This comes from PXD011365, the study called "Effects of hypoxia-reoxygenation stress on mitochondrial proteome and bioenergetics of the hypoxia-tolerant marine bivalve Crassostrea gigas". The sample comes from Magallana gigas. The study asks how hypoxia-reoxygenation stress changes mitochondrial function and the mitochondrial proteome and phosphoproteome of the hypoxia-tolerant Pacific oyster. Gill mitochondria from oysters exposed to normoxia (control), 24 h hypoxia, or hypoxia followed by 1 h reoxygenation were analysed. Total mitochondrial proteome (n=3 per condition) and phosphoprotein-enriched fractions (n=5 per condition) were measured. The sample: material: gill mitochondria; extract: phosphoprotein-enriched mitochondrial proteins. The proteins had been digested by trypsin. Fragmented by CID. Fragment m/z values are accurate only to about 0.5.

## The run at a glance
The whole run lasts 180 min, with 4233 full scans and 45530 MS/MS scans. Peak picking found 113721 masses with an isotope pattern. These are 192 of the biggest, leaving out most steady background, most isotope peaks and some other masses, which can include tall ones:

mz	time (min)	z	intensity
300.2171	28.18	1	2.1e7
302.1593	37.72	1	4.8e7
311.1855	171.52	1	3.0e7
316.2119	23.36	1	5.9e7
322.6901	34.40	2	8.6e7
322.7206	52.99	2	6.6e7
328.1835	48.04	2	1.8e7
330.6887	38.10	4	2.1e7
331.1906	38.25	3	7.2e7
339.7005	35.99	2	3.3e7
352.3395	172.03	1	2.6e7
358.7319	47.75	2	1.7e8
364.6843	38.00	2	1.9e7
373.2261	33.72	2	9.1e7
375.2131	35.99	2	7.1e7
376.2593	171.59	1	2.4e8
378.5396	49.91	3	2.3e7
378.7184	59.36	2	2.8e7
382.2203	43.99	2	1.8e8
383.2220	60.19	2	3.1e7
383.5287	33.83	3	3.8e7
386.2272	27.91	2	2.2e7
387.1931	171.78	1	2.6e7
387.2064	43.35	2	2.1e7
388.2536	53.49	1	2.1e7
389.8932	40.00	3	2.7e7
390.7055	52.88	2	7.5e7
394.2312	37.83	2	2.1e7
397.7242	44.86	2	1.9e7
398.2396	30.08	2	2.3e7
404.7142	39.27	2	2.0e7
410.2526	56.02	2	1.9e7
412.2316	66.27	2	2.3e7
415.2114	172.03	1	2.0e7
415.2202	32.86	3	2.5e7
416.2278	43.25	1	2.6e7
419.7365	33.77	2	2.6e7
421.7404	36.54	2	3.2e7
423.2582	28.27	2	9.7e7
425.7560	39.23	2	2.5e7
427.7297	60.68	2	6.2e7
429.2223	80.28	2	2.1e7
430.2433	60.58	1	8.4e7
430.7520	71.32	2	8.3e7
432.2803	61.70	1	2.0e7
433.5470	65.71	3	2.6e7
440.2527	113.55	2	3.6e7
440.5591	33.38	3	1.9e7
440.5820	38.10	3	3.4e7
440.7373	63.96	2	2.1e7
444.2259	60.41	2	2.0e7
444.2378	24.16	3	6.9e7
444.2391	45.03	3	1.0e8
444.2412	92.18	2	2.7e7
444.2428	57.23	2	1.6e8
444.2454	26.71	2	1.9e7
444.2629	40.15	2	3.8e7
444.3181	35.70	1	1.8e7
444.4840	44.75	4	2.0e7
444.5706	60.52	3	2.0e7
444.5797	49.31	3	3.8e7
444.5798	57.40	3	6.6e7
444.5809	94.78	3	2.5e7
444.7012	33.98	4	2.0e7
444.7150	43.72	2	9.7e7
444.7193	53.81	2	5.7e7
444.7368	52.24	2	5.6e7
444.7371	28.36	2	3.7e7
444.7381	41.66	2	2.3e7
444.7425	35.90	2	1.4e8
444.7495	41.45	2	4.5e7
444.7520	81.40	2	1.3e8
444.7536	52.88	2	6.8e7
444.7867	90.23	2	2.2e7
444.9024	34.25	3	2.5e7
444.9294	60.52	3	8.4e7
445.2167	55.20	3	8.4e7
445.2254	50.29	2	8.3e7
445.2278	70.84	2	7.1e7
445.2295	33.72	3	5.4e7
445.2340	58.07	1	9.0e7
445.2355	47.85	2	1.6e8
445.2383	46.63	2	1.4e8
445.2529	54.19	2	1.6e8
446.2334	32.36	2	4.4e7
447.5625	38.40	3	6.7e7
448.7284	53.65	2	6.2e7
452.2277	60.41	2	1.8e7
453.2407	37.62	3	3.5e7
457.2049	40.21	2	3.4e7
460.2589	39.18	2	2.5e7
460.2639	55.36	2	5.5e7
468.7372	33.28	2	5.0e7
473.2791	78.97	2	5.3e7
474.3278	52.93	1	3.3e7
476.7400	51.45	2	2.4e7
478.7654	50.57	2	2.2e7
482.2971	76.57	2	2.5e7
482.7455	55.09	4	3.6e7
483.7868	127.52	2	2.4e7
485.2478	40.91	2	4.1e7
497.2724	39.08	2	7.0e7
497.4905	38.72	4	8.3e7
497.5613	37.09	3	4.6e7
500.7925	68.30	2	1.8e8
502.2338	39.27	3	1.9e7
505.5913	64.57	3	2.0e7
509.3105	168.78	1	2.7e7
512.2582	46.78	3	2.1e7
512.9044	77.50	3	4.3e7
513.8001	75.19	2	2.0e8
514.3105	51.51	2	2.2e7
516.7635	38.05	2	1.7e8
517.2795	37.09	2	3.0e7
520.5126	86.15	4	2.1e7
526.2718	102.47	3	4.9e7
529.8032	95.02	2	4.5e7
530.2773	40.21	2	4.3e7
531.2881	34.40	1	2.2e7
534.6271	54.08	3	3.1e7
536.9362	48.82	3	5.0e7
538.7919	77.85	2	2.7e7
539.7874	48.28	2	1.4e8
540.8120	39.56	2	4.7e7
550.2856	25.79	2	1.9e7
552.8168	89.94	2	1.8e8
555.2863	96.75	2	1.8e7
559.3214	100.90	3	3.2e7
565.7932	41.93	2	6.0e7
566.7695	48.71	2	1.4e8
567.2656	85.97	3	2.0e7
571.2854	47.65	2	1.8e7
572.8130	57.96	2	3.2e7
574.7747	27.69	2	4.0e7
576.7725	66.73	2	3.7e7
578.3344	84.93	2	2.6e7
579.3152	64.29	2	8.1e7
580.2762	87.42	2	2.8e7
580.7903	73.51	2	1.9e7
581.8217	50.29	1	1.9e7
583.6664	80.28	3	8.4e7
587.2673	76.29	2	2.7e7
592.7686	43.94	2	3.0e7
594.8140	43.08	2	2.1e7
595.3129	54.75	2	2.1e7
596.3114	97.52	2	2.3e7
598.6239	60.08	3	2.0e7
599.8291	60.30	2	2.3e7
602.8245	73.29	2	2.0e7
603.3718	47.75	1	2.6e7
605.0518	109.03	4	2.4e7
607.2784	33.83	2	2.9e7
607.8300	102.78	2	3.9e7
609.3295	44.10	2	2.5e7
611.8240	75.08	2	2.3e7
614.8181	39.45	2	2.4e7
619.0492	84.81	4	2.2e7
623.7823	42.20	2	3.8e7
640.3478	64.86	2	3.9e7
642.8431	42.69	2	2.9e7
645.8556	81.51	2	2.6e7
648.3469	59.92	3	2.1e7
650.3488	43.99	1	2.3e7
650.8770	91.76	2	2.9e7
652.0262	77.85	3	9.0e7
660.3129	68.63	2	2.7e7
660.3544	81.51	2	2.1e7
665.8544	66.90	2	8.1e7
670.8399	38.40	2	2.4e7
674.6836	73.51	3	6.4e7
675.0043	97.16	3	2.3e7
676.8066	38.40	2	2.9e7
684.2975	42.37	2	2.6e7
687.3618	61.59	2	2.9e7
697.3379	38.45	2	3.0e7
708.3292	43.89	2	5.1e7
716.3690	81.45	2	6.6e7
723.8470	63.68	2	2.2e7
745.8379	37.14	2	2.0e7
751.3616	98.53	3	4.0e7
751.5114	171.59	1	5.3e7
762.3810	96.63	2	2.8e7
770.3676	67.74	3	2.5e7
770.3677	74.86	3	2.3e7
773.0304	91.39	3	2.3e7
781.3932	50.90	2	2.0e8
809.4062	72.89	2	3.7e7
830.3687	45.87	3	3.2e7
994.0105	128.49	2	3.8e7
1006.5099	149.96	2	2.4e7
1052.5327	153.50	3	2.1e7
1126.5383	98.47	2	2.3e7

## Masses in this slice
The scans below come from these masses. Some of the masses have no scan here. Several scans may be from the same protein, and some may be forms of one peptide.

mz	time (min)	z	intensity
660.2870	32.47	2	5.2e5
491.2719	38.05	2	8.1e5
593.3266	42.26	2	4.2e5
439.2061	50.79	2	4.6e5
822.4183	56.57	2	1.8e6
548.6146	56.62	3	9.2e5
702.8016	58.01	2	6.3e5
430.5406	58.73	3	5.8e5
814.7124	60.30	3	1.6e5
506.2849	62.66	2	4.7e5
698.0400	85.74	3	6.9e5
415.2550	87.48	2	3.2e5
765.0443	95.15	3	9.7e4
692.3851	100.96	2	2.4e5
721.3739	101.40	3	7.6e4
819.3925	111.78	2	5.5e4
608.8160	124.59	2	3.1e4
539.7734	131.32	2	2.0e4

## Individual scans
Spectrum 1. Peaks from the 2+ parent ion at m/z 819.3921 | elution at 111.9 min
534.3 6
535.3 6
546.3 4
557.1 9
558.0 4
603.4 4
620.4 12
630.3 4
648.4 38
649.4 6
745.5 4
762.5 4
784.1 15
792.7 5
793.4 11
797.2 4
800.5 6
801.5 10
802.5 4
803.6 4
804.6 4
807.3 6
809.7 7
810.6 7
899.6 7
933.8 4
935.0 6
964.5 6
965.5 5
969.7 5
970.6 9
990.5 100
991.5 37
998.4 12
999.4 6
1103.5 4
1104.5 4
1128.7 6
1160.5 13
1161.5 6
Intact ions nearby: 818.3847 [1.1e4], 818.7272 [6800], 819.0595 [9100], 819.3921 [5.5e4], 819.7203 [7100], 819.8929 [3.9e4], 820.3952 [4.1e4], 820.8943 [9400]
Proposed peptide: AC(cam)FVGIPMDIGTSNR
Assignment confidence: almost certain, 99%
Source protein: Agmatinase, mitochondrial (CGI_10012293, K1Q8V9, Magallana gigas)
Fragment annotation:
534.3 6 y(5)
535.3 6 b(5)
546.3 4 ?
557.1 9 ?
558.0 4 ?
603.4 4 ?
620.4 12 a(6)
630.3 4 ?
648.4 38 b(6)
649.4 6 b(6) iso1
745.5 4 ?
762.5 4 y(7)
784.1 15 y(14)²⁺
792.7 5 ?
793.4 11 ?
797.2 4 ?
800.5 6 ?
801.5 10 ?
802.5 4 ?
803.6 4 ?
804.6 4 ?
807.3 6 ?
809.7 7 ?
810.6 7 ?
899.6 7 ?
933.8 4 ?
935.0 6 ?
964.5 6 ?
965.5 5 ?
969.7 5 ?
970.6 9 ?
990.5 100 y(9)
991.5 37 ?
998.4 12 ?
999.4 6 ?
1103.5 4 y(10)
1104.5 4 b(10)
1128.7 6 ?
1160.5 13 y(11)
1161.5 6 b(11)

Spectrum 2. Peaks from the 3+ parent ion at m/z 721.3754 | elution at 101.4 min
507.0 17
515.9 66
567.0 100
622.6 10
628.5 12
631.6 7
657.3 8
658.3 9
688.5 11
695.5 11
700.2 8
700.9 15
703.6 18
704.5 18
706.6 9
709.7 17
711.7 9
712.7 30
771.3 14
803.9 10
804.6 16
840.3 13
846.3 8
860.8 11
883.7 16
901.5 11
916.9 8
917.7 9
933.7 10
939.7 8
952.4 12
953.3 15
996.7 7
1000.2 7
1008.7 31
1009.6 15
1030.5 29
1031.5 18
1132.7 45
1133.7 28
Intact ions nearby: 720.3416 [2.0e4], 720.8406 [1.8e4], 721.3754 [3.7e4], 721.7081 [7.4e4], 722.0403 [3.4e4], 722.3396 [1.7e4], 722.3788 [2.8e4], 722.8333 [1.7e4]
Proposed peptide: QRPFVC(cam)IEPDANLYQAIK
Assignment confidence: almost certain, 99%
Source protein: Beta-galactosidase (A0A8W8MEV2, Magallana gigas)
Fragment annotation:
507.0 17 ?
515.9 66 b(8)²⁺
567.0 100 y(10)²⁺
622.6 10 ?
628.5 12 b(5)
631.6 7 y(11)²⁺
657.3 8 b(11)²⁺
658.3 9 ?
688.5 11 ?
695.5 11 ?
700.2 8 ?
700.9 15 ?
703.6 18 ?
704.5 18 ?
706.6 9 ?
709.7 17 ?
711.7 9 ?
712.7 30 ?
771.3 14 b(13)²⁺ or b(6)-NH3
803.9 10 ?
804.6 16 ?
840.3 13 ?
846.3 8 ?
860.8 11 ?
883.7 16 ?
901.5 11 b(7)
916.9 8 b(15)²⁺
917.7 9 ?
933.7 10 ?
939.7 8 y(16)²⁺
952.4 12 b(16)²⁺
953.3 15 ?
996.7 7 ?
1000.2 7 ?
1008.7 31 b(17)²⁺
1009.6 15 ?
1030.5 29 b(8)
1031.5 18 b(8) iso1
1132.7 45 y(10)
1133.7 28 y(10) iso1

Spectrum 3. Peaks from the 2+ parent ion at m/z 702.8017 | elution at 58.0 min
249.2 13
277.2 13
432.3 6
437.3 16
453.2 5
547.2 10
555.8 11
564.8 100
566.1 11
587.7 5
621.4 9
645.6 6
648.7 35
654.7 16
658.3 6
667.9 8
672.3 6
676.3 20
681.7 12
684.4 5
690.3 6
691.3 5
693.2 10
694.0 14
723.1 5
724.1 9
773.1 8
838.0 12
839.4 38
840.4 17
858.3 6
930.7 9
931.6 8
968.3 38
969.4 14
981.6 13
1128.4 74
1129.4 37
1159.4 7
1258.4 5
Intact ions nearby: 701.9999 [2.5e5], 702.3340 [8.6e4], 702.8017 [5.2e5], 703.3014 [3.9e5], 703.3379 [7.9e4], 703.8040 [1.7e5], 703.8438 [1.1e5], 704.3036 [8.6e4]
Proposed peptide: YLC(cam)EYEDGEVK
Assignment confidence: almost certain, 99%
Source protein: Long-chain-fatty-acid--CoA ligase (CGI_10007209, K1PUL2, Magallana gigas)
Fragment annotation:
249.2 13 a(2)
277.2 13 b(2)
432.3 6 y(4)
437.3 16 b(3)
453.2 5 ?
547.2 10 y(5)
555.8 11 y(9)-H2O²⁺
564.8 100 y(9)²⁺
566.1 11 b(4)
587.7 5 ?
621.4 9 y(10)²⁺
645.6 6 ?
648.7 35 ?
654.7 16 ?
658.3 6 y(6)-H2O
667.9 8 ?
672.3 6 ?
676.3 20 y(6)
681.7 12 ?
684.4 5 ?
690.3 6 ?
691.3 5 ?
693.2 10 ?
694.0 14 parent-H2O²⁺
723.1 5 ?
724.1 9 ?
773.1 8 ?
838.0 12 ?
839.4 38 y(7)
840.4 17 ?
858.3 6 b(6)
930.7 9 ?
931.6 8 ?
968.3 38 y(8)
969.4 14 y(8) iso1
981.6 13 ?
1128.4 74 y(9)
1129.4 37 y(9) iso1
1159.4 7 b(9)
1258.4 5 b(10)

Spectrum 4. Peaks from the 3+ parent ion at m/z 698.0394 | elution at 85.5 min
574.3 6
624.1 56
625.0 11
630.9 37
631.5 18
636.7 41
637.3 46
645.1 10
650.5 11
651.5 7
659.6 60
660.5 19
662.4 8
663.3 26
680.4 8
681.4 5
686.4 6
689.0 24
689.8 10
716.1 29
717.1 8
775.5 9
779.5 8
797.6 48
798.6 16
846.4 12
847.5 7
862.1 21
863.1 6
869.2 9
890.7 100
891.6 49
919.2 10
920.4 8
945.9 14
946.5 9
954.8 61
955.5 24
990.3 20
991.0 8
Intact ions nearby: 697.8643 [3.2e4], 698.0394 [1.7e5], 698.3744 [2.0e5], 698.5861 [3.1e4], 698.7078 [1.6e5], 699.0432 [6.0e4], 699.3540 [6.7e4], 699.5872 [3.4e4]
Proposed peptide: LAQGEYIAPEKIENVYVR
Assignment confidence: almost certain, 99%
Source protein: Long-chain-fatty-acid--CoA ligase (CGI_10007209, K1PUL2, Magallana gigas)
Fragment annotation:
574.3 6 ?
624.1 56 y(10)²⁺
625.0 11 ?
630.9 37 ?
631.5 18 ?
636.7 41 y(16)³⁺
637.3 46 ?
645.1 10 ?
650.5 11 y(5)
651.5 7 ?
659.6 60 y(11)²⁺
660.5 19 ?
662.4 8 b(6)
663.3 26 ?
680.4 8 ?
681.4 5 ?
686.4 6 ?
689.0 24 ?
689.8 10 ?
716.1 29 y(12)²⁺
717.1 8 ?
775.5 9 b(7)
779.5 8 y(6)
797.6 48 y(13)²⁺
798.6 16 ?
846.4 12 b(8)
847.5 7 b(8) iso1
862.1 21 y(14)²⁺
863.1 6 ?
869.2 9 ?
890.7 100 y(15)²⁺
891.6 49 ?
919.2 10 ?
920.4 8 ?
945.9 14 ?
946.5 9 ?
954.8 61 y(16)²⁺
955.5 24 ?
990.3 20 y(17)²⁺
991.0 8 ?

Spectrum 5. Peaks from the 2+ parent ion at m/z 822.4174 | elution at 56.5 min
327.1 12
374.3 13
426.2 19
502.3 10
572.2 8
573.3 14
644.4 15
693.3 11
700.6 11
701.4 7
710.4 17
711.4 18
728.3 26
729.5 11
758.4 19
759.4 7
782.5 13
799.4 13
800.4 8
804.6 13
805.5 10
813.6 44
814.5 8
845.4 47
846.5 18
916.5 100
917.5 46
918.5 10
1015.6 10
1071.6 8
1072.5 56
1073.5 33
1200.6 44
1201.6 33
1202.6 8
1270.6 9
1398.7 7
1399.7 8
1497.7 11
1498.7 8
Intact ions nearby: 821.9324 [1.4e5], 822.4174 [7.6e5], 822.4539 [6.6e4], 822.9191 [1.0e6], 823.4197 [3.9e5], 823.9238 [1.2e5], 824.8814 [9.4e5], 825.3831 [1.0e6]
Proposed peptide: NETVQGVASNAAQGAVK
Assignment confidence: almost certain, 99%
Source protein: Secretory carrier-associated membrane protein (CGI_10019241, K1QR61, Magallana gigas)
Fragment annotation:
327.1 12 b(3)-H2O
374.3 13 y(4)
426.2 19 b(4)-H2O
502.3 10 y(5)
572.2 8 b(5)
573.3 14 y(6)
644.4 15 y(7)
693.3 11 ?
700.6 11 ?
701.4 7 ?
710.4 17 b(7)-H2O
711.4 18 b(7)-NH3
728.3 26 b(7)
729.5 11 b(7) iso1
758.4 19 y(8)
759.4 7 y(8) iso1
782.5 13 b(8)-NH3
799.4 13 b(8)
800.4 8 b(8) iso1
804.6 13 ?
805.5 10 ?
813.6 44 parent-H2O²⁺
814.5 8 ?
845.4 47 y(9)
846.5 18 y(9) iso1
916.5 100 y(10)
917.5 46 y(10) iso1
918.5 10 ?
1015.6 10 y(11)
1071.6 8 b(11)
1072.5 56 y(12)
1073.5 33 y(12) iso1
1200.6 44 y(13)
1201.6 33 y(13) iso1
1202.6 8 ?
1270.6 9 b(13)
1398.7 7 b(15)
1399.7 8 ?
1497.7 11 b(16)
1498.7 8 b(16) iso1

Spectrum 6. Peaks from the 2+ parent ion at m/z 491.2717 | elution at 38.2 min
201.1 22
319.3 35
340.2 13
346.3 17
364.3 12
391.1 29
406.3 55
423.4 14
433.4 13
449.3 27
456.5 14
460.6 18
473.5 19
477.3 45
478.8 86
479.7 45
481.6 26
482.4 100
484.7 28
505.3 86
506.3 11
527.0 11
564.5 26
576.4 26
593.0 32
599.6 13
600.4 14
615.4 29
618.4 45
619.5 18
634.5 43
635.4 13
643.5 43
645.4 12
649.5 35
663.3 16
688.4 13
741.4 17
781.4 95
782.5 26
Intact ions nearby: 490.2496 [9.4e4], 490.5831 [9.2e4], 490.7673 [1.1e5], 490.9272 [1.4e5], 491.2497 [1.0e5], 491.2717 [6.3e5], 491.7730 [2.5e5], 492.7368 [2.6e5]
Proposed peptide: VTYIVSGSR
Assignment confidence: almost certain, 99%
Source protein: UspA domain-containing protein (A0A8W8LZT0, Magallana gigas)
Fragment annotation:
201.1 22 b(2)
319.3 35 y(3)
340.2 13 ?
346.3 17 b(3)-H2O
364.3 12 b(3)
391.1 29 ?
406.3 55 y(4)
423.4 14 ?
433.4 13 ?
449.3 27 a(4)
456.5 14 ?
460.6 18 ?
473.5 19 ?
477.3 45 b(4)
478.8 86 ?
479.7 45 ?
481.6 26 ?
482.4 100 parent-H2O²⁺
484.7 28 ?
505.3 86 y(5)
506.3 11 y(5) iso1
527.0 11 ?
564.5 26 ?
576.4 26 b(5)
593.0 32 ?
599.6 13 ?
600.4 14 y(6)-H2O
615.4 29 ?
618.4 45 y(6)
619.5 18 y(6) iso1
634.5 43 ?
635.4 13 ?
643.5 43 ?
645.4 12 b(6)-H2O
649.5 35 ?
663.3 16 b(6)
688.4 13 ?
741.4 17 ?
781.4 95 y(7)
782.5 26 y(7) iso1

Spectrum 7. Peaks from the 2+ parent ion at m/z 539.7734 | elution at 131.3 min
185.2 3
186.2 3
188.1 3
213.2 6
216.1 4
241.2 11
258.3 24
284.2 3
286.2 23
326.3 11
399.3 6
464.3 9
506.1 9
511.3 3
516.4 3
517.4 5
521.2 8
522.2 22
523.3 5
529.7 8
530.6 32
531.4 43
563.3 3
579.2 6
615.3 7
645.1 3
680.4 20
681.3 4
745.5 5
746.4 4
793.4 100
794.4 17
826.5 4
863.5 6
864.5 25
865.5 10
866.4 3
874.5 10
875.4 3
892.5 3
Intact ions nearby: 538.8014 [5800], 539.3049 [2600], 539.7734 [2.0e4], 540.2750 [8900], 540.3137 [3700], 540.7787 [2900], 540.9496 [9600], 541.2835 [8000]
Proposed peptide: WVLTDMKW
Assignment confidence: almost certain, 99%
Source protein: Polypeptide N-acetylgalactosaminyltransferase (A0A8W8MGG8, Magallana gigas)
Fragment annotation:
185.2 3 ?
186.2 3 ?
188.1 3 y(1)-NH3
213.2 6 ?
216.1 4 ?
241.2 11 ?
258.3 24 a(2)
284.2 3 ?
286.2 23 b(2)
326.3 11 ?
399.3 6 b(3)
464.3 9 y(3)
506.1 9 ?
511.3 3 ?
516.4 3 ?
517.4 5 ?
521.2 8 ?
522.2 22 ?
523.3 5 ?
529.7 8 ?
530.6 32 parent-H2O²⁺
531.4 43 ?
563.3 3 ?
579.2 6 ?
615.3 7 b(5)
645.1 3 ?
680.4 20 y(5)
681.3 4 y(5) iso1
745.5 5 ?
746.4 4 b(6)
793.4 100 y(6)
794.4 17 y(6) iso1
826.5 4 ?
863.5 6 ?
864.5 25 ?
865.5 10 ?
866.4 3 ?
874.5 10 b(7)
875.4 3 ?
892.5 3 y(7)

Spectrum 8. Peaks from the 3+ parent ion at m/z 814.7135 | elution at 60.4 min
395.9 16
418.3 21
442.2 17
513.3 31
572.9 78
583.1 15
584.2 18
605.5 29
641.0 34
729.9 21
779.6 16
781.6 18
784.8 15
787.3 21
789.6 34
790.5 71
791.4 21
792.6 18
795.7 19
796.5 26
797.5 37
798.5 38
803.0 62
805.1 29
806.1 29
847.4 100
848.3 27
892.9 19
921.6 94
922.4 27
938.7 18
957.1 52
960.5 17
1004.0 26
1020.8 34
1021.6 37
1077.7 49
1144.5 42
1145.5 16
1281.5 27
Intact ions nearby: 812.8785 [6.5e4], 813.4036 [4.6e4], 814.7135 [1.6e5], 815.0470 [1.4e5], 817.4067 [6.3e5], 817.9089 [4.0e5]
Proposed peptide: QC(cam)LGAAGPNDKDAPSIGPC(cam)DGSVR
Assignment confidence: highly likely, 90%
Source protein: Polypeptide N-acetylgalactosaminyltransferase (A0A8W8MGG8, Magallana gigas)
Fragment annotation:
395.9 16 y(7)²⁺
418.3 21 y(4)
442.2 17 b(4)-NH3
513.3 31 ?
572.9 78 y(11)²⁺
583.1 15 ?
584.2 18 b(6)-NH3
605.5 29 b(12)-H2O²⁺
641.0 34 ?
729.9 21 y(14)²⁺
779.6 16 ?
781.6 18 ?
784.8 15 ?
787.3 21 y(15)²⁺
789.6 34 b(16)-H2O²⁺
790.5 71 y(7)
791.4 21 y(7) iso1
792.6 18 ?
795.7 19 ?
796.5 26 ?
797.5 37 ?
798.5 38 b(16)²⁺
803.0 62 ?
805.1 29 ?
806.1 29 ?
847.4 100 y(8)
848.3 27 y(8) iso1
892.9 19 y(17)²⁺
921.6 94 y(18)²⁺
922.4 27 ?
938.7 18 ?
957.1 52 y(19)²⁺
960.5 17 y(9)
1004.0 26 b(20)-H2O²⁺
1020.8 34 y(21)²⁺
1021.6 37 ?
1077.7 49 y(22)²⁺
1144.5 42 y(11)
1145.5 16 y(11) iso1
1281.5 27 ?

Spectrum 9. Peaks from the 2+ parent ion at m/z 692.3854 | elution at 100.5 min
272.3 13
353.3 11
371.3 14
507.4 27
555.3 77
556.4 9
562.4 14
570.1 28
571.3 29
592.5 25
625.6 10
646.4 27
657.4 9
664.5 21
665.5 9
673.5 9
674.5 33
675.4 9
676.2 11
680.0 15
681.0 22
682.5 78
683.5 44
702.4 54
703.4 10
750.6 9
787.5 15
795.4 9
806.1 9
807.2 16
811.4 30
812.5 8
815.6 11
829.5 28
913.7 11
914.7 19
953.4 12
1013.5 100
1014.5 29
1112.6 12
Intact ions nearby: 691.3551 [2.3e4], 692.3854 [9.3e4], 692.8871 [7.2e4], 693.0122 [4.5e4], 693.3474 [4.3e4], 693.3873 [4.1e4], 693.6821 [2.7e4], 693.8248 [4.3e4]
Proposed peptide: ELQPTLFPSVPR
Assignment confidence: almost certain, 99%
Source protein: Long-chain-fatty-acid--CoA ligase (CGI_10007209, K1PUL2, Magallana gigas)
Fragment annotation:
272.3 13 y(2)
353.3 11 y(3)-H2O or b(3)-H2O
371.3 14 y(3) or b(3)
507.4 27 y(9)²⁺
555.3 77 y(5)
556.4 9 y(5) iso1
562.4 14 ?
570.1 28 ?
571.3 29 y(10)²⁺
592.5 25 ?
625.6 10 ?
646.4 27 ?
657.4 9 ?
664.5 21 b(6)-H2O
665.5 9 b(6)-H2O iso1
673.5 9 ?
674.5 33 ?
675.4 9 ?
676.2 11 ?
680.0 15 ?
681.0 22 ?
682.5 78 b(6)
683.5 44 ?
702.4 54 y(6)
703.4 10 y(6) iso1
750.6 9 ?
787.5 15 ?
795.4 9 ?
806.1 9 ?
807.2 16 ?
811.4 30 b(7)-H2O
812.5 8 b(7)-H2O iso1
815.6 11 y(7)
829.5 28 b(7)
913.7 11 ?
914.7 19 ?
953.4 12 ?
1013.5 100 y(9) or b(9)
1014.5 29 ?
1112.6 12 b(10)

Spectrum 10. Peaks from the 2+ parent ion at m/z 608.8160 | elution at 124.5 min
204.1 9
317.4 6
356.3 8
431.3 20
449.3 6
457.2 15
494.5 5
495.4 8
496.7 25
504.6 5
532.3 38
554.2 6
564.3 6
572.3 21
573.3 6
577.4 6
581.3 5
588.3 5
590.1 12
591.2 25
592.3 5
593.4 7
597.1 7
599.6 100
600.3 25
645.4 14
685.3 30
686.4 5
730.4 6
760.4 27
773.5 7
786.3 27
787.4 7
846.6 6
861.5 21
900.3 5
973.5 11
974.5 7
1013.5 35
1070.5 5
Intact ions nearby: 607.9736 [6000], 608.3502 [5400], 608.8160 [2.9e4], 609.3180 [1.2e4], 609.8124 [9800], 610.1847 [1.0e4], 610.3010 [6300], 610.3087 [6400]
Proposed peptide: (pyro)-QIMTDLTNIGK
Assignment confidence: almost certain, 99%
Source protein: Long-chain-fatty-acid--CoA ligase (CGI_10007209, K1PUL2, Magallana gigas)
Fragment annotation:
204.1 9 y(2)
317.4 6 y(3)
356.3 8 b(3)
431.3 20 y(4)
449.3 6 ?
457.2 15 b(4)
494.5 5 ?
495.4 8 ?
496.7 25 y(9)²⁺
504.6 5 ?
532.3 38 y(5)
554.2 6 b(5)-H2O
564.3 6 ?
572.3 21 b(5)
573.3 6 b(5) iso1
577.4 6 ?
581.3 5 ?
588.3 5 ?
590.1 12 ?
591.2 25 ?
592.3 5 ?
593.4 7 ?
597.1 7 ?
599.6 100 parent-H2O²⁺
600.3 25 ?
645.4 14 y(6)
685.3 30 b(6)
686.4 5 b(6) iso1
730.4 6 ?
760.4 27 y(7)
773.5 7 ?
786.3 27 b(7)
787.4 7 b(7) iso1
846.6 6 ?
861.5 21 y(8)
900.3 5 b(8)
973.5 11 ?
974.5 7 ?
1013.5 35 b(9)
1070.5 5 b(10)

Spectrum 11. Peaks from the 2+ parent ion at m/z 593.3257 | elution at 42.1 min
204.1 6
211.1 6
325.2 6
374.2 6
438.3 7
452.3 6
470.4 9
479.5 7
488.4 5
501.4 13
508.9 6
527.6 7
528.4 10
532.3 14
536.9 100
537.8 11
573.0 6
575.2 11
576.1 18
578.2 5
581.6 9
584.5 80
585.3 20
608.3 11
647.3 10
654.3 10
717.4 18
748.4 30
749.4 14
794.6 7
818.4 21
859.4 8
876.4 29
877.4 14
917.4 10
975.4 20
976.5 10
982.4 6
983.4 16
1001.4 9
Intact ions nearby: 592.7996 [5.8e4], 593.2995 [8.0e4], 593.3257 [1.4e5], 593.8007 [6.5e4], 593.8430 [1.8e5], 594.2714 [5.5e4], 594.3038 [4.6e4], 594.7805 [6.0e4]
Proposed peptide: LPVQTDSQGLK
Assignment confidence: almost certain, 99%
Source protein: Agmatinase, mitochondrial (CGI_10012293, K1Q8V9, Magallana gigas)
Fragment annotation:
204.1 6 ?
211.1 6 b(2)
325.2 6 ?
374.2 6 ?
438.3 7 b(4)
452.3 6 ?
470.4 9 ?
479.5 7 ?
488.4 5 y(9)²⁺
501.4 13 ?
508.9 6 ?
527.6 7 ?
528.4 10 ?
532.3 14 y(5)
536.9 100 y(10)²⁺
537.8 11 ?
573.0 6 ?
575.2 11 ?
576.1 18 ?
578.2 5 ?
581.6 9 ?
584.5 80 parent-H2O²⁺
585.3 20 ?
608.3 11 ?
647.3 10 y(6)
654.3 10 b(6)
717.4 18 ?
748.4 30 y(7)
749.4 14 y(7) iso1
794.6 7 ?
818.4 21 ?
859.4 8 y(8)-NH3
876.4 29 y(8)
877.4 14 y(8) iso1
917.4 10 ?
975.4 20 y(9)
976.5 10 y(9) iso1
982.4 6 ?
983.4 16 ?
1001.4 9 ?

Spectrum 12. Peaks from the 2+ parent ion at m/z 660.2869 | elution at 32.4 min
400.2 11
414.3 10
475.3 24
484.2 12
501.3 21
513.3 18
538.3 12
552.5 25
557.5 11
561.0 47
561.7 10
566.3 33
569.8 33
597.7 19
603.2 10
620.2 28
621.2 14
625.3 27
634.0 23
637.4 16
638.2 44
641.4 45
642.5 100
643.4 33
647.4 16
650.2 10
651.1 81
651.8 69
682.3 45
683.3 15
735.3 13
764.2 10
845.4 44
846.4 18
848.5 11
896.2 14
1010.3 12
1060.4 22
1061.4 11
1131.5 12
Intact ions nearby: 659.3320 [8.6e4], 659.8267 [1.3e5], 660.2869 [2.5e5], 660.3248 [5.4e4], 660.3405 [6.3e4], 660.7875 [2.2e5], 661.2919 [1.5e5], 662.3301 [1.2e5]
Proposed peptide: GMASQYGSNNKY
Assignment confidence: almost certain, 99%
Source protein: Secretory carrier-associated membrane protein (CGI_10019241, K1QR61, Magallana gigas)
Fragment annotation:
400.2 11 ?
414.3 10 ?
475.3 24 b(5)
484.2 12 ?
501.3 21 ?
513.3 18 ?
538.3 12 y(4)
552.5 25 ?
557.5 11 ?
561.0 47 ?
561.7 10 ?
566.3 33 y(10)²⁺
569.8 33 b(11)²⁺
597.7 19 ?
603.2 10 ?
620.2 28 b(6)-H2O
621.2 14 ?
625.3 27 y(5)
634.0 23 ?
637.4 16 ?
638.2 44 b(6)
641.4 45 ?
642.5 100 ?
643.4 33 ?
647.4 16 ?
650.2 10 ?
651.1 81 parent-H2O²⁺
651.8 69 ?
682.3 45 y(6)
683.3 15 y(6) iso1
735.3 13 ?
764.2 10 b(8)-H2O
845.4 44 y(7)
846.4 18 y(7) iso1
848.5 11 ?
896.2 14 b(9)
1010.3 12 b(10)
1060.4 22 y(9)
1061.4 11 y(9) iso1
1131.5 12 y(10)

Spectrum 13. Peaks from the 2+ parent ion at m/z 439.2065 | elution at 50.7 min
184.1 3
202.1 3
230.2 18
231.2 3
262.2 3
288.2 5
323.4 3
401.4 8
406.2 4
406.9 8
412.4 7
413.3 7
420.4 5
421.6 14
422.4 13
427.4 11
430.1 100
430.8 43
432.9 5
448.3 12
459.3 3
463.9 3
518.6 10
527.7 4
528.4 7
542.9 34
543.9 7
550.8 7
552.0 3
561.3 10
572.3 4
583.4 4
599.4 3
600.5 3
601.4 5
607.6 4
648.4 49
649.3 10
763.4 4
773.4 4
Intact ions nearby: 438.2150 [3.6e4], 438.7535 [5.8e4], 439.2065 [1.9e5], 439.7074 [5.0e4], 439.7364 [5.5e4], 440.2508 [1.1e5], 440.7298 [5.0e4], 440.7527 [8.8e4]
Proposed peptide: NDSLWDK
Assignment confidence: almost certain, 99%
Source protein: Long-chain-fatty-acid--CoA ligase (CGI_10007209, K1PUL2, Magallana gigas)
Fragment annotation:
184.1 3 ?
202.1 3 a(2)
230.2 18 b(2)
231.2 3 ?
262.2 3 y(2)
288.2 5 ?
323.4 3 ?
401.4 8 ?
406.2 4 ?
406.9 8 ?
412.4 7 ?
413.3 7 ?
420.4 5 ?
421.6 14 ?
422.4 13 ?
427.4 11 ?
430.1 100 ?
430.8 43 ?
432.9 5 ?
448.3 12 y(3)
459.3 3 ?
463.9 3 ?
518.6 10 ?
527.7 4 ?
528.4 7 ?
542.9 34 ?
543.9 7 ?
550.8 7 ?
552.0 3 ?
561.3 10 y(4)
572.3 4 ?
583.4 4 ?
599.4 3 b(5)-NH3
600.5 3 ?
601.4 5 ?
607.6 4 ?
648.4 49 y(5)
649.3 10 y(5) iso1
763.4 4 y(6)
773.4 4 ?

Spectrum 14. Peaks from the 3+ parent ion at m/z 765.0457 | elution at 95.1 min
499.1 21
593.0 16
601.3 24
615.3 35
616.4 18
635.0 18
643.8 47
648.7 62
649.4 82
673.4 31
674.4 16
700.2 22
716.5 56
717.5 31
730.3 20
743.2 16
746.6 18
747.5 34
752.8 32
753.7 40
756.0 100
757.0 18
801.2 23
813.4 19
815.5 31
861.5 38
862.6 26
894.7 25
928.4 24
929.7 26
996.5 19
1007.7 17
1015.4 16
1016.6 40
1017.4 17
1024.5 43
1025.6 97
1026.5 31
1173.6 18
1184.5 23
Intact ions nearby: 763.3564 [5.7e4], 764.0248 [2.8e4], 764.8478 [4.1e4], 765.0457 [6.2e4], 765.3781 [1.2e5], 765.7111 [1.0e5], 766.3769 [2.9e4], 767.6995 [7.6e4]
Proposed peptide: PAKPDDLC(cam)VLC(cam)YTSGTTGLPK
Assignment confidence: highly likely, 90%
Source protein: Long-chain-fatty-acid--CoA ligase (CGI_10007209, K1PUL2, Magallana gigas)
Fragment annotation:
499.1 21 b(9)²⁺
593.0 16 y(11)²⁺
601.3 24 ?
615.3 35 ?
616.4 18 ?
635.0 18 ?
643.8 47 ?
648.7 62 ?
649.4 82 y(12)²⁺
673.4 31 y(7)
674.4 16 y(7) iso1
700.2 22 ?
716.5 56 ?
717.5 31 ?
730.3 20 ?
743.2 16 ?
746.6 18 ?
747.5 34 ?
752.8 32 ?
753.7 40 ?
756.0 100 ?
757.0 18 ?
801.2 23 ?
813.4 19 ?
815.5 31 ?
861.5 38 y(9)
862.6 26 y(9) iso1
894.7 25 ?
928.4 24 ?
929.7 26 ?
996.5 19 b(9)
1007.7 17 ?
1015.4 16 ?
1016.6 40 b(19)-H2O²⁺
1017.4 17 ?
1024.5 43 y(10)
1025.6 97 b(19)²⁺
1026.5 31 ?
1173.6 18 ?
1184.5 23 y(11)

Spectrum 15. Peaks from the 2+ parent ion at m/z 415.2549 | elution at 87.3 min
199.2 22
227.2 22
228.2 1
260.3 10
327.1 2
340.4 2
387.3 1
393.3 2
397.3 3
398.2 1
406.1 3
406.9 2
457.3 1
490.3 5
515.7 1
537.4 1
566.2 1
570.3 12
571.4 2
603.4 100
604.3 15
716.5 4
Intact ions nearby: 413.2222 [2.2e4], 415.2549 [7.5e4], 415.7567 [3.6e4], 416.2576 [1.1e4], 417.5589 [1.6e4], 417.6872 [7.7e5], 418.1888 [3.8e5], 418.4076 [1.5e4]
Proposed peptide: LLLDDIK
Assignment confidence: almost certain, 98%
Source protein: Long-chain-fatty-acid--CoA ligase (CGI_10007209, K1PUL2, Magallana gigas)
Fragment annotation:
199.2 22 a(2)
227.2 22 b(2)
228.2 1 ?
260.3 10 y(2)
327.1 2 ?
340.4 2 b(3)
387.3 1 ?
393.3 2 ?
397.3 3 ?
398.2 1 ?
406.1 3 parent-H2O²⁺
406.9 2 ?
457.3 1 ?
490.3 5 y(4)
515.7 1 ?
537.4 1 ?
566.2 1 ?
570.3 12 b(5)
571.4 2 b(5) iso1
603.4 100 y(5)
604.3 15 y(5) iso1
716.5 4 y(6)

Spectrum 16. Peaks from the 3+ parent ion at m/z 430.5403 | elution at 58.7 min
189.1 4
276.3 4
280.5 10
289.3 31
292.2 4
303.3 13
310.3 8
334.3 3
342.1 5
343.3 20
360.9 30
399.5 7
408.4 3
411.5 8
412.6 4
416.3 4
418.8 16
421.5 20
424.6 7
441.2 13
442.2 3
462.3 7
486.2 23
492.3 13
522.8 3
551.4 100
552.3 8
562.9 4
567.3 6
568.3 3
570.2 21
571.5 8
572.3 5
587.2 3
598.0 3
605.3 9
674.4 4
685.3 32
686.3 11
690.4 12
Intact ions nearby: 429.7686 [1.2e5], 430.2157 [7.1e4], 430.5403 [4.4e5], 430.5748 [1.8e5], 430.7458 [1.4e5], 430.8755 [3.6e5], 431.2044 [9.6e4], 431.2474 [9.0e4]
Proposed peptide: FKSEIDEMYK
Assignment confidence: almost certain, 99%
Source protein: Long-chain-fatty-acid--CoA ligase (CGI_10007209, K1PUL2, Magallana gigas)
Fragment annotation:
189.1 4 ?
276.3 4 ?
280.5 10 ?
289.3 31 ?
292.2 4 y(2)-H2O
303.3 13 b(5)²⁺
310.3 8 y(2)
334.3 3 ?
342.1 5 ?
343.3 20 y(5)²⁺
360.9 30 b(6)²⁺
399.5 7 ?
408.4 3 ?
411.5 8 ?
412.6 4 ?
416.3 4 ?
418.8 16 ?
421.5 20 ?
424.6 7 ?
441.2 13 y(3)
442.2 3 y(3) iso1
462.3 7 ?
486.2 23 ?
492.3 13 b(4)
522.8 3 ?
551.4 100 ?
552.3 8 ?
562.9 4 ?
567.3 6 ?
568.3 3 ?
570.2 21 y(4)
571.5 8 ?
572.3 5 ?
587.2 3 ?
598.0 3 ?
605.3 9 b(5)
674.4 4 ?
685.3 32 y(5)
686.3 11 y(5) iso1
690.4 12 ?

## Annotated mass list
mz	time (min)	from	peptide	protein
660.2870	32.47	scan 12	GMASQYGSNNKY	Secretory carrier-associated membrane protein (K1QR61)
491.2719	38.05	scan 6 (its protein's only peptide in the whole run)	VTYIVSGSR	UspA domain-containing protein (A0A8W8LZT0) (rests on one peptide)
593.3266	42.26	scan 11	LPVQTDSQGLK	Agmatinase, mitochondrial (K1Q8V9)
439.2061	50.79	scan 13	NDSLWDK	Long-chain-fatty-acid--CoA ligase (K1PUL2)
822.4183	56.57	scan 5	NETVQGVASNAAQGAVK	Secretory carrier-associated membrane protein (K1QR61)
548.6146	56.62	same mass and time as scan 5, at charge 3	NETVQGVASNAAQGAVK	Secretory carrier-associated membrane protein (K1QR61)
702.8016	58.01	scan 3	YLC(cam)EYEDGEVK	Long-chain-fatty-acid--CoA ligase (K1PUL2)
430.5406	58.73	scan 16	FKSEIDEMYK	Long-chain-fatty-acid--CoA ligase (K1PUL2)
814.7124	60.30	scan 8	QC(cam)LGAAGPNDKDAPSIGPC(cam)DGSVR	Polypeptide N-acetylgalactosaminyltransferase (A0A8W8MGG8)
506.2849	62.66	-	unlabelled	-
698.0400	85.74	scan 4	LAQGEYIAPEKIENVYVR	Long-chain-fatty-acid--CoA ligase (K1PUL2)
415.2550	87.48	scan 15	LLLDDIK	Long-chain-fatty-acid--CoA ligase (K1PUL2)
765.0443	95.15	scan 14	PAKPDDLC(cam)VLC(cam)YTSGTTGLPK	Long-chain-fatty-acid--CoA ligase (K1PUL2)
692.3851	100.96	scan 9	ELQPTLFPSVPR	Long-chain-fatty-acid--CoA ligase (K1PUL2)
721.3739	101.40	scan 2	QRPFVC(cam)IEPDANLYQAIK	Beta-galactosidase (A0A8W8MEV2)
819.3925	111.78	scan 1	AC(cam)FVGIPMDIGTSNR	Agmatinase, mitochondrial (K1Q8V9)
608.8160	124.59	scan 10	(pyro)-QIMTDLTNIGK	Long-chain-fatty-acid--CoA ligase (K1PUL2)
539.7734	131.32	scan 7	WVLTDMKW	Polypeptide N-acetylgalactosaminyltransferase (A0A8W8MGG8)

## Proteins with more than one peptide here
- Scans 1 and 11: 2 peptides of Agmatinase, mitochondrial (CGI_10012293, K1Q8V9, Magallana gigas). These scans cover residues 44-69 of its 335 residues.
- Scans 3, 4, 9, 10, 13, 14, 15 and 16: 8 peptides of Long-chain-fatty-acid--CoA ligase (CGI_10007209, K1PUL2, Magallana gigas). These scans cover residues 172-182, 355-375, 442-460, 502-508, 656-673, 728-738 and 780-789 of its 865 residues.
- Scans 5 and 12: 2 peptides of Secretory carrier-associated membrane protein (CGI_10019241, K1QR61, Magallana gigas). These scans cover residues 380-408 of its 408 residues.
- Scans 7 and 8: 2 peptides of Polypeptide N-acetylgalactosaminyltransferase (A0A8W8MGG8, Magallana gigas). These scans cover residues 585-608 and 611-618 of its 618 residues.